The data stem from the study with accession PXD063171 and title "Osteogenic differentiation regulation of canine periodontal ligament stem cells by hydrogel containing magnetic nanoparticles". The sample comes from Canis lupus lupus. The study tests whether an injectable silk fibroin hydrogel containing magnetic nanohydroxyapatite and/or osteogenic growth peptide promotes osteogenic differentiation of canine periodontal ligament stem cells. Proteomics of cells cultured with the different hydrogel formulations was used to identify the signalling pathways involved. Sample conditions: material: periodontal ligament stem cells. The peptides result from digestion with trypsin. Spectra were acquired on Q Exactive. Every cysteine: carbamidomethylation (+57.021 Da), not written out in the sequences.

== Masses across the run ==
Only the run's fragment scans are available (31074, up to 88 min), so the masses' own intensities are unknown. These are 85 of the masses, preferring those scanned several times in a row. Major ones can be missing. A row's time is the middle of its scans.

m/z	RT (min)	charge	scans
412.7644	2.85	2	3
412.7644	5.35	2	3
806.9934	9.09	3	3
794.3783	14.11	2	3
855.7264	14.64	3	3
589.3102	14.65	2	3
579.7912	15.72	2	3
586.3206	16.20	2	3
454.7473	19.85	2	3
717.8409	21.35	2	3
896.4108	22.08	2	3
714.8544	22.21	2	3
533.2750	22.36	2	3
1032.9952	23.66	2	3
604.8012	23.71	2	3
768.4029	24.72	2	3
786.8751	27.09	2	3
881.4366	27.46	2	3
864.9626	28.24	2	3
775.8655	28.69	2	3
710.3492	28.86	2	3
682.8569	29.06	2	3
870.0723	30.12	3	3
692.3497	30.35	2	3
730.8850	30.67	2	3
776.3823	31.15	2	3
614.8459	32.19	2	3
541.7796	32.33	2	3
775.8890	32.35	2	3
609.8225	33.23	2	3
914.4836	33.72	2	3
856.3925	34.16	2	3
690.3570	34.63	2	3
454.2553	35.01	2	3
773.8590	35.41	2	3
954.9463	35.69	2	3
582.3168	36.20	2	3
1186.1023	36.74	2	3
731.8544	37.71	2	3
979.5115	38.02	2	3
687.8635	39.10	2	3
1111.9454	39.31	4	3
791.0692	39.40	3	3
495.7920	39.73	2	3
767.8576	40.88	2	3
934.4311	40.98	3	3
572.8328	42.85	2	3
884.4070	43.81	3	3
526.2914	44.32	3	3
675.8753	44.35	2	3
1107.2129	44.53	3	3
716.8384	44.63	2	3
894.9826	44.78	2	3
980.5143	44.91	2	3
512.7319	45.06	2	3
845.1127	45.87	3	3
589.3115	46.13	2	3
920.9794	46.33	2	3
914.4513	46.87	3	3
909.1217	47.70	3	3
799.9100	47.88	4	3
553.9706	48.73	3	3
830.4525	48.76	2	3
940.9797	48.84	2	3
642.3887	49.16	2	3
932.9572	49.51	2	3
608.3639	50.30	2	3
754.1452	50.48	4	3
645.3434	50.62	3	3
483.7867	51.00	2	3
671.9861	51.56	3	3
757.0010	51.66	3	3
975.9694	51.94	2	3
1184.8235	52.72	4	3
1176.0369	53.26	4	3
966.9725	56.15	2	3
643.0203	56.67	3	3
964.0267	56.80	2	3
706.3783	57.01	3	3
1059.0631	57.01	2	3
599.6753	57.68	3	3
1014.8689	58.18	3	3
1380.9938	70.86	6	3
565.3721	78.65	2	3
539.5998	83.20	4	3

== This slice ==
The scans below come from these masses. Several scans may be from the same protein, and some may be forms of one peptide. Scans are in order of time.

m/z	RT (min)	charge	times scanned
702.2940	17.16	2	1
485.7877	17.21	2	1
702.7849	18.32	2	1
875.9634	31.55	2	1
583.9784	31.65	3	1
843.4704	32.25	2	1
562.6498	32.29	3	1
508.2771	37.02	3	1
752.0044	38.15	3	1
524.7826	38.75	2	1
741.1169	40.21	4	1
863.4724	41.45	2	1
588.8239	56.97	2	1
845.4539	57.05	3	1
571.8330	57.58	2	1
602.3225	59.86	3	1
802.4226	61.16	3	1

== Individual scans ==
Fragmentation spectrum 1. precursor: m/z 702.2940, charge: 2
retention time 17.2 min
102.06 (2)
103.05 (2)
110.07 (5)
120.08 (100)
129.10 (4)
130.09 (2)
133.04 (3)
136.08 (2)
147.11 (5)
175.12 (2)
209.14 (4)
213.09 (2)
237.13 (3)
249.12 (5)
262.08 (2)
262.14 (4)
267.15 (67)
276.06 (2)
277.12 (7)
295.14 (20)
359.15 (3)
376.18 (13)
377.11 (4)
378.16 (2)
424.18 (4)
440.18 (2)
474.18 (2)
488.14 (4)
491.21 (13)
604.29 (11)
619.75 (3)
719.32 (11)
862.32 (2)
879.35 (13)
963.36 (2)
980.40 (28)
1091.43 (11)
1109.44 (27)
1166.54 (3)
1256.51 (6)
Possible peptides: {"FFETCDLDNDK": "99%"}
Protein: SPARC (SPARC, A0A8C0QBE3)
Peak labels:
| m/z | ion |
|---|---|
| 102.06 | imm(E) |
| 120.08 | imm(F) |
| 129.10 | y1-H2O |
| 130.09 | y1-NH3 |
| 133.04 | imm(C(cam)) |
| 147.11 | y1 |
| 249.12 | int(FE-CO) |
| 262.08 | int(TC) |
| 262.14 | y2 |
| 267.15 | a2 |
| 276.06 | int(CD) |
| 277.12 | int(FE) |
| 295.14 | b2 |
| 359.15 | y3-NH3 |
| 376.18 | y3 |
| 377.11 | int(TCD) |
| 378.16 | int(FET) |
| 424.18 | b3 |
| 440.18 | y7^2+ |
| 474.18 | y4-NH3 |
| 491.21 | y4 |
| 604.29 | y5 |
| 619.75 | y10-H2O^2+ |
| 719.32 | y6 |
| 862.32 | y7-NH3 |
| 879.35 | y7 |
| 980.40 | y8 |
| 1091.43 | y9-H2O |
| 1109.44 | y9 |
| 1256.51 | y10 |

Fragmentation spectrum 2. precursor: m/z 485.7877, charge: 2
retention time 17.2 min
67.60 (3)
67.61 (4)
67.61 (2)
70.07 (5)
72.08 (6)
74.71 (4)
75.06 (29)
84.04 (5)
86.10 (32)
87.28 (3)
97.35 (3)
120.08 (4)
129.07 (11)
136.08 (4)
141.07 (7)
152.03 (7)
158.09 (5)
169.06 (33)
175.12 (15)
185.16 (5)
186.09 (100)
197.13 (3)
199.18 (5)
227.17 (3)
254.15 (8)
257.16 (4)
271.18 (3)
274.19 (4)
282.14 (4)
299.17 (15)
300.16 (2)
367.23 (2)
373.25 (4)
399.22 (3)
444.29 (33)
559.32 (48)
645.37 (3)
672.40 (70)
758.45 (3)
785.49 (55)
Possible peptides: {"GQILDAVVR": "99%"}
Protein: Catechol O-methyltransferase (COMT, A0A8C0Z488)
Peak labels:
| m/z | ion |
|---|---|
| 72.08 | imm(V) |
| 84.04 | imm(Q-NH3) |
| 86.10 | imm(L/I) |
| 158.09 | a2 |
| 169.06 | b2-NH3 |
| 175.12 | y1 |
| 186.09 | b2 |
| 199.18 | int(IL-CO) |
| 227.17 | int(IL) |
| 257.16 | y2-NH3 |
| 271.18 | a3 |
| 274.19 | y2 |
| 282.14 | b3-NH3 |
| 299.17 | b3 |
| 300.16 | int(LDA) |
| 373.25 | y3 |
| 399.22 | int(LDAV) |
| 444.29 | y4 |
| 559.32 | y5 |
| 672.40 | y6 |
| 785.49 | y7 |

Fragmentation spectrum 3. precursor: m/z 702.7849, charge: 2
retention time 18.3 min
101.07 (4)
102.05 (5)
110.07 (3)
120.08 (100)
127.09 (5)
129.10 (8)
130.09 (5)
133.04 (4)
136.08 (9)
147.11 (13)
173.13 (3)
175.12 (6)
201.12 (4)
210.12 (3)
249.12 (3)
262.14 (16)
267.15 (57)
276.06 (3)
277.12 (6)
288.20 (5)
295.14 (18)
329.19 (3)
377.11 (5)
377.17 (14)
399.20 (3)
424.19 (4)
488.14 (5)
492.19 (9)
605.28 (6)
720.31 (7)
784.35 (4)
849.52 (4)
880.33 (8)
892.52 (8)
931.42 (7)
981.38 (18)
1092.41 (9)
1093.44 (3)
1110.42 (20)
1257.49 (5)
Relative to scan 1, this peptide measures about 0.98 Da heavier. Recurring here: scan 1's b2, b3, y1 and y2. Shifted by that mass: that scan's y3 to 377.17, y4 to 492.19, y5 to 605.28, y6 to 720.31, y7 to 880.33.
Possible peptides: {"FFETCDLDN[+0.9840]DK": "99%"}
Protein: SPARC (SPARC, A0A8C0QBE3)
Peak labels:
| m/z | ion |
|---|---|
| 102.05 | imm(E) |
| 120.08 | imm(F) |
| 129.10 | y1-H2O |
| 130.09 | y1-NH3 |
| 133.04 | imm(C(cam)) |
| 147.11 | y1 |
| 249.12 | int(FE-CO) |
| 262.14 | y2 |
| 267.15 | a2 |
| 276.06 | int(CD) |
| 277.12 | int(FE) |
| 295.14 | b2 |
| 377.11 | int(TCD) |
| 377.17 | y3 |
| 424.19 | b3 |
| 492.19 | y4 |
| 605.28 | y5 |
| 720.31 | y6 |
| 880.33 | y7 |
| 981.38 | y8 |
| 1092.41 | y9-H2O |
| 1110.42 | y9 |
| 1257.49 | y10 |

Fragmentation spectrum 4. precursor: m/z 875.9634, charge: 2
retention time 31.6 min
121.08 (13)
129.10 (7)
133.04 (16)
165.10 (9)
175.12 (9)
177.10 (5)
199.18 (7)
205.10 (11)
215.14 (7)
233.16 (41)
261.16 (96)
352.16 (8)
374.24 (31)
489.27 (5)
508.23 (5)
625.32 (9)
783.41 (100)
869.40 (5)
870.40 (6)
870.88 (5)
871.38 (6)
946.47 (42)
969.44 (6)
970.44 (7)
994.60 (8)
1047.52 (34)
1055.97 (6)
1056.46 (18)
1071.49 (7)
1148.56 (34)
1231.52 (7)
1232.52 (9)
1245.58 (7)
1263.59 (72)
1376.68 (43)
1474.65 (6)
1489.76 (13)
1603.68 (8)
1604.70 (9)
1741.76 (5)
Possible peptides: {"IFIIDTTYPQQTGPR via the M+1 peak": "99%"}
Protein: Fibroblast activation protein alpha (FAP, A0A8C0NKP1)
Peak labels:
| m/z | ion |
|---|---|
| 175.12 | y1 |
| 233.16 | a2 |
| 261.16 | b2 |
| 374.24 | b3 |
| 489.27 | int(FIID) |
| 783.41 | y7 |
| 946.47 | y8 |
| 1047.52 | y9 |
| 1148.56 | y10 |
| 1245.58 | y11-H2O |
| 1263.59 | y11 |
| 1376.68 | y12 |
| 1489.76 | y13 |

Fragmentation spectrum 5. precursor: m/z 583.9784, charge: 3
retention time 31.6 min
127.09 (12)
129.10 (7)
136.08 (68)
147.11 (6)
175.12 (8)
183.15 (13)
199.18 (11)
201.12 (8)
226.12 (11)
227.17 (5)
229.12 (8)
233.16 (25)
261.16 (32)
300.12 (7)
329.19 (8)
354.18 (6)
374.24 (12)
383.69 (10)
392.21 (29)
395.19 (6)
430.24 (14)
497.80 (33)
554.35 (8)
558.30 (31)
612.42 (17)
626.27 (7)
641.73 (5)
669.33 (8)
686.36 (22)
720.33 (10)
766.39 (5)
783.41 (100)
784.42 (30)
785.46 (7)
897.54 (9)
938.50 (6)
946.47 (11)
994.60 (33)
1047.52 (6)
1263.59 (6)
Possible peptides: {"IFIIDTTYPQQTGPR": "99%"}
Protein: Fibroblast activation protein alpha (FAP, A0A8C0NKP1)
Peak labels:
| m/z | ion |
|---|---|
| 136.08 | imm(Y) |
| 175.12 | y1 |
| 199.18 | int(II-CO) |
| 201.12 | int(ID-CO) |
| 226.12 | int(PQ) |
| 227.17 | int(II) |
| 229.12 | int(ID) |
| 233.16 | a2 |
| 261.16 | b2 |
| 329.19 | y3 |
| 354.18 | int(PQQ) |
| 374.24 | b3 |
| 383.69 | y7-NH3^2+ |
| 392.21 | y7^2+ |
| 430.24 | y4 |
| 558.30 | y5 |
| 669.33 | y6-NH3 |
| 686.36 | y6 |
| 766.39 | y7-NH3 |
| 783.41 | y7 |
| 946.47 | y8 |
| 1047.52 | y9 |
| 1263.59 | y11 |

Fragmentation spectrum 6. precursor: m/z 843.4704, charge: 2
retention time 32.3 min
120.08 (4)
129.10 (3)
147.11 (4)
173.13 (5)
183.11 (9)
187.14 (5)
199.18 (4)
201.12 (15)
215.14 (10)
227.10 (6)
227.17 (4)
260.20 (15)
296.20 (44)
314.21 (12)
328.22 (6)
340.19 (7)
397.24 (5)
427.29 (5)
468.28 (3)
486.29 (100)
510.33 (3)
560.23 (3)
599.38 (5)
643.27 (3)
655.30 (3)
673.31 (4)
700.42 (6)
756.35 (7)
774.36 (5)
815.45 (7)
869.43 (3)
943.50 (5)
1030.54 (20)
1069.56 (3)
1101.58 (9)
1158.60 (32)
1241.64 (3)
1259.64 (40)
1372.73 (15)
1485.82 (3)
Possible peptides: {"VTILTGASQDTIPELK": "99%"}
Protein: Catechol O-methyltransferase (COMT, A0A8C0Z488)
Peak labels:
| m/z | ion |
|---|---|
| 129.10 | y1-H2O |
| 147.11 | y1 |
| 173.13 | a2 |
| 183.11 | b2-H2O |
| 187.14 | int(TI-CO) |
| 199.18 | int(IL-CO) |
| 201.12 | b2 |
| 215.14 | int(TI) |
| 227.10 | int(PE) |
| 227.17 | int(IL) |
| 260.20 | y2 |
| 296.20 | b3-H2O |
| 314.21 | b3 |
| 328.22 | int(TIL) |
| 340.19 | int(IPE) |
| 427.29 | b4 |
| 468.28 | y4-H2O |
| 486.29 | y4 |
| 510.33 | b5-H2O |
| 599.38 | y5 |
| 700.42 | y6 |
| 815.45 | y7 |
| 943.50 | y8 |
| 1030.54 | y9 |
| 1069.56 | b11-H2O |
| 1101.58 | y10 |
| 1158.60 | y11 |
| 1241.64 | y12-H2O |
| 1259.64 | y12 |
| 1372.73 | y13 |
| 1485.82 | y14 |

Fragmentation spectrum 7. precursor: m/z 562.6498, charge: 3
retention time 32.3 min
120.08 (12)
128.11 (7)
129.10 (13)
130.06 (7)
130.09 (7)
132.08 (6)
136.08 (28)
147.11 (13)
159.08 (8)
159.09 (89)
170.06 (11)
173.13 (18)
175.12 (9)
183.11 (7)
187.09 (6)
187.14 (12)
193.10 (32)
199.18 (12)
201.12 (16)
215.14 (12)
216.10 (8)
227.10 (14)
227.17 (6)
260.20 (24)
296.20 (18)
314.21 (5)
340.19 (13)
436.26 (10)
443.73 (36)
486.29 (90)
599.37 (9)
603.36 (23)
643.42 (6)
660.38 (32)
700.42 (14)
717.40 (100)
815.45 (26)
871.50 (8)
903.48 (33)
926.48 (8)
The same neutral mass as scan 6, at another charge and at about the same time. The peaks in common include scan 6's b2, b3, y1, y2, y4, y5, y6 and y7.
Possible peptides: {"VTILTGASQDTIPELK": "99%"}
Protein: Catechol O-methyltransferase (COMT, A0A8C0Z488)
Peak labels:
| m/z | ion |
|---|---|
| 129.10 | y1-H2O |
| 130.09 | y1-NH3 |
| 147.11 | y1 |
| 173.13 | a2 |
| 183.11 | b2-H2O |
| 201.12 | b2 |
| 216.10 | int(GAS) |
| 260.20 | y2 |
| 296.20 | b3-H2O |
| 314.21 | b3 |
| 340.19 | int(IPE) |
| 486.29 | y4 |
| 599.37 | y5 |
| 700.42 | y6 |
| 815.45 | y7 |
| 926.48 | y8-NH3 |

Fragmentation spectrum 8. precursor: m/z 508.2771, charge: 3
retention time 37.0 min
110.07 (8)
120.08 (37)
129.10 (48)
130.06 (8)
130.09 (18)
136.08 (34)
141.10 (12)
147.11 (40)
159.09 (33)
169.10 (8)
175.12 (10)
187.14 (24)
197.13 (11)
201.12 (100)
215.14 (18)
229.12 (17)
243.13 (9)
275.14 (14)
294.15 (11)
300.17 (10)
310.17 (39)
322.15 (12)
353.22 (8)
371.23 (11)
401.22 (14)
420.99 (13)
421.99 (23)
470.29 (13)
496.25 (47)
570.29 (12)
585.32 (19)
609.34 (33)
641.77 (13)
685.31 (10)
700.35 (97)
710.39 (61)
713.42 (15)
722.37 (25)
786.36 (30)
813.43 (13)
Possible peptides: {"KLEVDDITLWYK": "99%"}
Protein: Fibroblast activation protein alpha (FAP, A0A8C0NKP1)
Peak labels:
| m/z | ion |
|---|---|
| 129.10 | y1-H2O |
| 130.09 | y1-NH3 |
| 136.08 | imm(Y) |
| 147.11 | y1 |
| 159.09 | imm(W) |
| 187.14 | int(IT-CO) |
| 197.13 | int(IT-H2O) |
| 201.12 | int(EV-CO) |
| 215.14 | int(IT) |
| 229.12 | int(EV) |
| 243.13 | int(LE) |
| 300.17 | int(LW) |
| 310.17 | y2 |
| 353.22 | b3-H2O |
| 371.23 | b3 |
| 401.22 | int(TLW) |
| 470.29 | b4 |
| 496.25 | y3 |
| 585.32 | b5 |
| 609.34 | y4 |
| 700.35 | b6 |
| 710.39 | y5 |
| 813.43 | b7 |

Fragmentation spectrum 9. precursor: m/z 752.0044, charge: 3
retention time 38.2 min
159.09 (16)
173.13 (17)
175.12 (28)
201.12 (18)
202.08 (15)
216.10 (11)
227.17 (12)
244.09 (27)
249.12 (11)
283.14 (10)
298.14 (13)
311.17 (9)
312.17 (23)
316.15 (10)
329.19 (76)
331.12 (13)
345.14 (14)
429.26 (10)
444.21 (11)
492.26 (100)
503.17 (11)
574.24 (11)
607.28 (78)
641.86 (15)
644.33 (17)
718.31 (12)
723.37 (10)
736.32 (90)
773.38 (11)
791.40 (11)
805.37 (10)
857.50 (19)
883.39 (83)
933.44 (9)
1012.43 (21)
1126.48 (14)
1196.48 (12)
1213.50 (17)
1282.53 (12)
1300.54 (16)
Possible peptides: {"VTQDSLFYSSNEFEDYPGR": "99%"}
Protein: Fibroblast activation protein alpha (FAP, A0A8C0NKP1)
Peak labels:
| m/z | ion |
|---|---|
| 173.13 | a2 |
| 175.12 | y1 |
| 201.12 | b2 |
| 202.08 | int(SN) |
| 216.10 | int(QD-CO) |
| 244.09 | int(QD) |
| 298.14 | int(DSL-H2O) |
| 311.17 | b3-H2O |
| 312.17 | y3-NH3 |
| 316.15 | int(DSL) |
| 329.19 | y3 |
| 331.12 | int(QDS) |
| 345.14 | int(TQD) |
| 444.21 | b4 |
| 492.26 | y4 |
| 607.28 | y5 |
| 644.33 | b6 |
| 718.31 | y6-H2O |
| 736.32 | y6 |
| 773.38 | b7-H2O |
| 791.40 | b7 |
| 883.39 | y7 |
| 1012.43 | y8 |
| 1126.48 | y9 |
| 1196.48 | y10-NH3 |
| 1213.50 | y10 |
| 1282.53 | y11-H2O |
| 1300.54 | y11 |

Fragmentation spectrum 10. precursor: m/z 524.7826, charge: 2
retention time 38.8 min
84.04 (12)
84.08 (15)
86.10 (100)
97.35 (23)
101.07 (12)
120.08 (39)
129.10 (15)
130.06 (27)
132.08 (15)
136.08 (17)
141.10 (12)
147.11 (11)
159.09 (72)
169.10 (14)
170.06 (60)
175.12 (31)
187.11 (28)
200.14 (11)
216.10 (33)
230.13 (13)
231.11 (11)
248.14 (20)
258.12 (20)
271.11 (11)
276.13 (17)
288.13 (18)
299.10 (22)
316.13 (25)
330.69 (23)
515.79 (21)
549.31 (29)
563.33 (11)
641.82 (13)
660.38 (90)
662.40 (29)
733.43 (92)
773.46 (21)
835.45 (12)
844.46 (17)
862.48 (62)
Possible peptides: {"WEAINIFR": "99%"}
Protein: Fibroblast activation protein alpha (FAP, A0A8C0NKP1)
Peak labels:
| m/z | ion |
|---|---|
| 84.04 | imm(E-H2O) |
| 86.10 | imm(L/I) |
| 120.08 | imm(F) |
| 159.09 | imm(W) |
| 175.12 | y1 |
| 288.13 | a2 |
| 316.13 | b2 |
| 549.31 | y4 |
| 662.40 | y5 |
| 733.43 | y6 |
| 844.46 | y7-H2O |
| 862.48 | y7 |

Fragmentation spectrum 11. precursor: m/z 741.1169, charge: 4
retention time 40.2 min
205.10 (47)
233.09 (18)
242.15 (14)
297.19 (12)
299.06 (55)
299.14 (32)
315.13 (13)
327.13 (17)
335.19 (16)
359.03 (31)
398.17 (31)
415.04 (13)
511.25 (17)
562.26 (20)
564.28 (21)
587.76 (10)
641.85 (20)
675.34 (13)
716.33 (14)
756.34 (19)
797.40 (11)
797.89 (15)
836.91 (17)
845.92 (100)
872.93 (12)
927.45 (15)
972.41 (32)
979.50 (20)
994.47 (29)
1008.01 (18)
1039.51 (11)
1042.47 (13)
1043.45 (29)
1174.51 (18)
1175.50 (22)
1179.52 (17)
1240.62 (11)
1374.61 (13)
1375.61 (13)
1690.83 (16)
Possible peptides: {"YYALICYGPGLPISTLHDGHTDQEIK": "90%"}
Protein: Fibroblast activation protein alpha (FAP, A0A8C0NKP1)
Peak labels:
| m/z | ion |
|---|---|
| 299.14 | a2 |
| 327.13 | b2 |
| 398.17 | b3 |
| 511.25 | b4 |
| 564.28 | y15^3+ |
| 797.40 | y14^2+ |
| 836.91 | y15-H2O^2+ |
| 845.92 | y15^2+ |
| 927.45 | y8 |
| 979.50 | y18^2+ |
| 1008.01 | y19^2+ |
| 1042.47 | y9 |
| 1690.83 | y15 |

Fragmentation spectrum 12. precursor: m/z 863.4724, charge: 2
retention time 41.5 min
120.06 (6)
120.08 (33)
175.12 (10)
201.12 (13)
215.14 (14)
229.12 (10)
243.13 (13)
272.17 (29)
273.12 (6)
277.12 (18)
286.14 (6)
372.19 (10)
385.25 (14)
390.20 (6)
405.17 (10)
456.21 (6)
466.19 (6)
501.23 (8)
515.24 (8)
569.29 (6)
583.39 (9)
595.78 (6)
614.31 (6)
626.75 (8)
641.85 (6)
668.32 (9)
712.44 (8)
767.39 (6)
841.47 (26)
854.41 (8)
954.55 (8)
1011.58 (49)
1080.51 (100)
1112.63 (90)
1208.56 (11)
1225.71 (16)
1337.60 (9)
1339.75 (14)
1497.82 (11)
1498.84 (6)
Possible peptides: {"VEGTNITGIEEVVIPR": "99%"}
Protein: Small ribosomal subunit protein mS39 (PTCD3, A0A8C0SXT4)
Peak labels:
| m/z | ion |
|---|---|
| 175.12 | y1 |
| 201.12 | a2 |
| 215.14 | int(IT) |
| 229.12 | b2 |
| 243.13 | int(IE) |
| 272.17 | y2 |
| 273.12 | int(GTN) |
| 286.14 | b3 |
| 385.25 | y3 |
| 501.23 | b5 |
| 583.39 | y5 |
| 614.31 | b6 |
| 712.44 | y6 |
| 841.47 | y7 |
| 954.55 | y8 |
| 1011.58 | y9 |
| 1112.63 | y10 |
| 1225.71 | y11 |
| 1339.75 | y12 |
| 1497.82 | y14 |

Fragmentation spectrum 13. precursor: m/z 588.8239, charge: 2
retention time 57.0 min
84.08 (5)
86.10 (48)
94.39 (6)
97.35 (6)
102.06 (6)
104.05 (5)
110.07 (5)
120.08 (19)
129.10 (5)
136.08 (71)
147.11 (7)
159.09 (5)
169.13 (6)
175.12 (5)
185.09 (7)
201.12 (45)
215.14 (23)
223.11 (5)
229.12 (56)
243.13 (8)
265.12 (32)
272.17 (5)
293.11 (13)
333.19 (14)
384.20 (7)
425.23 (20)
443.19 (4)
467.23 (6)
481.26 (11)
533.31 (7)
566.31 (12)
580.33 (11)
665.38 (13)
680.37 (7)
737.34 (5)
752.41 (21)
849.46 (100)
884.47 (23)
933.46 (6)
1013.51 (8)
Possible peptides: {"DLVPSVFFPR": "99%"}
Protein: Small ribosomal subunit protein mS39 (PTCD3, A0A8C0SXT4)
Peak labels:
| m/z | ion |
|---|---|
| 86.10 | imm(L/I) |
| 120.08 | imm(F) |
| 175.12 | y1 |
| 185.09 | int(PS) |
| 201.12 | a2 |
| 229.12 | b2 |
| 272.17 | y2 |
| 333.19 | y5^2+ |
| 425.23 | b4 |
| 566.31 | y4 |
| 665.38 | y5 |
| 752.41 | y6 |
| 849.46 | y7 |

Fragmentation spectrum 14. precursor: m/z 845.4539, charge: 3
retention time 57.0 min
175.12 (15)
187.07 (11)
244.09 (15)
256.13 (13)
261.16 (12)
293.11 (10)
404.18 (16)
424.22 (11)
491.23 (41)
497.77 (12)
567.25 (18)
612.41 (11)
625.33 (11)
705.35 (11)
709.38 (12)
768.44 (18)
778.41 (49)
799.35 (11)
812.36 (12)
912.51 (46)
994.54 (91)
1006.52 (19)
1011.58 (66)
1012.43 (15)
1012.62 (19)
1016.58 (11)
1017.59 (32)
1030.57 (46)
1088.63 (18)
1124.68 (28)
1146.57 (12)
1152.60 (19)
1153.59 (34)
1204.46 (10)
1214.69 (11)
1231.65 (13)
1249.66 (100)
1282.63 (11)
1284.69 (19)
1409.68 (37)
Possible peptides: {"KGTVLLADNVICPGTPEFLAYVR via the M+1 peak": "90%"}
Protein: Catechol O-methyltransferase (COMT, A0A8C0Z488)
Peak labels:
| m/z | ion |
|---|---|
| 175.12 | y1 |
| 187.07 | int(AD) |
| 256.13 | int(PGT) |
| 261.16 | int(FL) |
| 497.77 | y8^2+ |
| 612.41 | b6 |
| 625.33 | y11^2+ |
| 705.35 | y12^2+ |
| 768.44 | y6 |
| 912.51 | b9 |
| 994.54 | y8 |
| 1011.58 | b10 |
| 1152.60 | y10 |
| 1231.65 | y11-H2O |
| 1249.66 | y11 |
| 1409.68 | y12 |

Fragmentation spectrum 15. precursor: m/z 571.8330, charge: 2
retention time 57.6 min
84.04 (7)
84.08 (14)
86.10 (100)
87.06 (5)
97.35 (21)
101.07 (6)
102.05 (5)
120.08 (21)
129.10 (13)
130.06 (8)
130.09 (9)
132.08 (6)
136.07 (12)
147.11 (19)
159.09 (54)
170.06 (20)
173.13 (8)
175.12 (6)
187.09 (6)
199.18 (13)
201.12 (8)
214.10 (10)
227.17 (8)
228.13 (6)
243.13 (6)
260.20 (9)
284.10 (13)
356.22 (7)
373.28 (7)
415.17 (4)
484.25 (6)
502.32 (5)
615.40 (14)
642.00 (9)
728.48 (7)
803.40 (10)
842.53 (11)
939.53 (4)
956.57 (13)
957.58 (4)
Possible peptides: {"WNNILELLK": "99%"}
Protein: Small ribosomal subunit protein mS39 (PTCD3, A0A8C0SXT4)
Peak labels:
| m/z | ion |
|---|---|
| 84.04 | imm(E-H2O) |
| 84.08 | imm(K-NH3) |
| 86.10 | imm(L/I) |
| 87.06 | imm(N) |
| 102.05 | imm(E) |
| 129.10 | y1-H2O |
| 130.09 | y1-NH3 |
| 147.11 | y1 |
| 159.09 | imm(W) |
| 199.18 | int(IL-CO) |
| 227.17 | int(IL) |
| 228.13 | int(NI) |
| 243.13 | int(LE) |
| 260.20 | y2 |
| 284.10 | b2-NH3 |
| 356.22 | int(ILE) |
| 373.28 | y3 |
| 415.17 | b3 |
| 502.32 | y4 |
| 615.40 | y5 |
| 728.48 | y6 |
| 842.53 | y7 |
| 956.57 | y8 |

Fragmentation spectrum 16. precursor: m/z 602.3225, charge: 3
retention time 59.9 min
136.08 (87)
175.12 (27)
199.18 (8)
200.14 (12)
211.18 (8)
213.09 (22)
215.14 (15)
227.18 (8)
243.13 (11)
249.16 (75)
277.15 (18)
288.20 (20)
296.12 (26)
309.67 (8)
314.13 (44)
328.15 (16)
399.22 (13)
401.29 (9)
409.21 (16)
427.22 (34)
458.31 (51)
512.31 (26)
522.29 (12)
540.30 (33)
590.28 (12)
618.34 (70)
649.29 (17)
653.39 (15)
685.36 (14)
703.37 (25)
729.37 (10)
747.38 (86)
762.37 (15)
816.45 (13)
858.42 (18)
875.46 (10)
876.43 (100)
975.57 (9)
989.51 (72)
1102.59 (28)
Possible peptides: {"YLPDTLLLEECGLLR": "99%"}
Protein: Catechol O-methyltransferase (COMT, A0A8C0Z488)
Peak labels:
| m/z | ion |
|---|---|
| 136.08 | imm(Y) |
| 175.12 | y1 |
| 199.18 | int(LL-CO) |
| 213.09 | int(PD) |
| 215.14 | int(TL) |
| 227.18 | int(LL) |
| 243.13 | int(LE) |
| 249.16 | a2 |
| 277.15 | b2 |
| 288.20 | y2 |
| 296.12 | int(PDT-H2O) |
| 309.67 | y5^2+ |
| 314.13 | int(PDT) |
| 401.29 | y3 |
| 427.22 | int(LPDT) |
| 458.31 | y4 |
| 540.30 | int(PDTLL) |
| 590.28 | b5 |
| 618.34 | y5 |
| 653.39 | int(PDTLLL) |
| 685.36 | b6-H2O |
| 703.37 | b6 |
| 729.37 | y6-H2O |
| 747.38 | y6 |
| 816.45 | b7 |
| 858.42 | y7-H2O |
| 876.43 | y7 |
| 989.51 | y8 |
| 1102.59 | y9 |

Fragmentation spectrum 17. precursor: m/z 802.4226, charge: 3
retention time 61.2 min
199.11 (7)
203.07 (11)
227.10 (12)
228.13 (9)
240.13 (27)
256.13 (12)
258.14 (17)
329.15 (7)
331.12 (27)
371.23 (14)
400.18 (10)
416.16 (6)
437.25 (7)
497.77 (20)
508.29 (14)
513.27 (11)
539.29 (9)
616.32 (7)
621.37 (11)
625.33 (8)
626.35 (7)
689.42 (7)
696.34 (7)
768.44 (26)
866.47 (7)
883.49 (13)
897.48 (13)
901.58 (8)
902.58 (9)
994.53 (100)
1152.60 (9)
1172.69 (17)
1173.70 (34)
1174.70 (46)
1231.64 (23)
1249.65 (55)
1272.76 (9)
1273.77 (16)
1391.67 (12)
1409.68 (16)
Possible peptides: {"GTVLLADNVICPGTPEFLAYVR": "99%"}
Protein: Catechol O-methyltransferase (COMT, A0A8C0Z488)
Peak labels:
| m/z | ion |
|---|---|
| 199.11 | int(TP) |
| 227.10 | int(PE) |
| 240.13 | b3-H2O |
| 256.13 | int(PGT) |
| 258.14 | b3 |
| 329.15 | int(DNV) |
| 371.23 | b4 |
| 400.18 | int(ADNV) |
| 416.16 | int(CPGT) |
| 437.25 | y3 |
| 497.77 | y8^2+ |
| 508.29 | y4 |
| 539.29 | y9-H2O^2+ |
| 616.32 | y11-H2O^2+ |
| 621.37 | y5 |
| 625.33 | y11^2+ |
| 696.34 | y12-H2O^2+ |
| 768.44 | y6 |
| 866.47 | b9-NH3 |
| 883.49 | b9 |
| 897.48 | y7 |
| 994.53 | y8 |
| 1152.60 | y10 |
| 1231.64 | y11-H2O |
| 1249.65 | y11 |
| 1391.67 | y12-H2O |
| 1409.68 | y12 |

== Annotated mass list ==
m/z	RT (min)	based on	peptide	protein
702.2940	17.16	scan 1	FFETCDLDNDK	SPARC
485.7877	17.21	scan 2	GQILDAVVR	COMT
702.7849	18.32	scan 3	FFETCDLDN[+0.9840]DK	SPARC
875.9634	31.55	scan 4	IFIIDTTYPQQTGPR via the M+1 peak	FAP
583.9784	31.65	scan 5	IFIIDTTYPQQTGPR	FAP
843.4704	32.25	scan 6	VTILTGASQDTIPELK	COMT
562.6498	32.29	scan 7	VTILTGASQDTIPELK	COMT
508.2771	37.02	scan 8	KLEVDDITLWYK	FAP
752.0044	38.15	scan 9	VTQDSLFYSSNEFEDYPGR	FAP
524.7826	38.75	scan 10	WEAINIFR	FAP
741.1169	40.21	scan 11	YYALICYGPGLPISTLHDGHTDQEIK	FAP
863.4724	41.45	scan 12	VEGTNITGIEEVVIPR	PTCD3
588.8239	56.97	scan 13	DLVPSVFFPR	PTCD3
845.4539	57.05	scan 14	KGTVLLADNVICPGTPEFLAYVR via the M+1 peak	COMT
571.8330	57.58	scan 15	WNNILELLK	PTCD3
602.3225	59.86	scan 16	YLPDTLLLEECGLLR	COMT
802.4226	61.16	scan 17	GTVLLADNVICPGTPEFLAYVR	COMT

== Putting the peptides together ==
- Scans 2, 6, 7, 14, 16 and 17: 5 peptides of Catechol O-methyltransferase (COMT, A0A8C0Z488). These scans cover residues 242-250, 307-322 and 342-379 of its 416 residues.
- Scans 4, 5, 8, 9, 10 and 11: 5 peptides of Fibroblast activation protein alpha (FAP, A0A8C0NKP1). These scans cover residues 264-278, 395-421, 461-486 and 510-521 of its 760 residues.
- Scans 12, 13 and 15: 3 peptides of Small ribosomal subunit protein mS39 (PTCD3, A0A8C0SXT4). These scans cover residues 46-61, 315-323 and 482-491 of its 687 residues.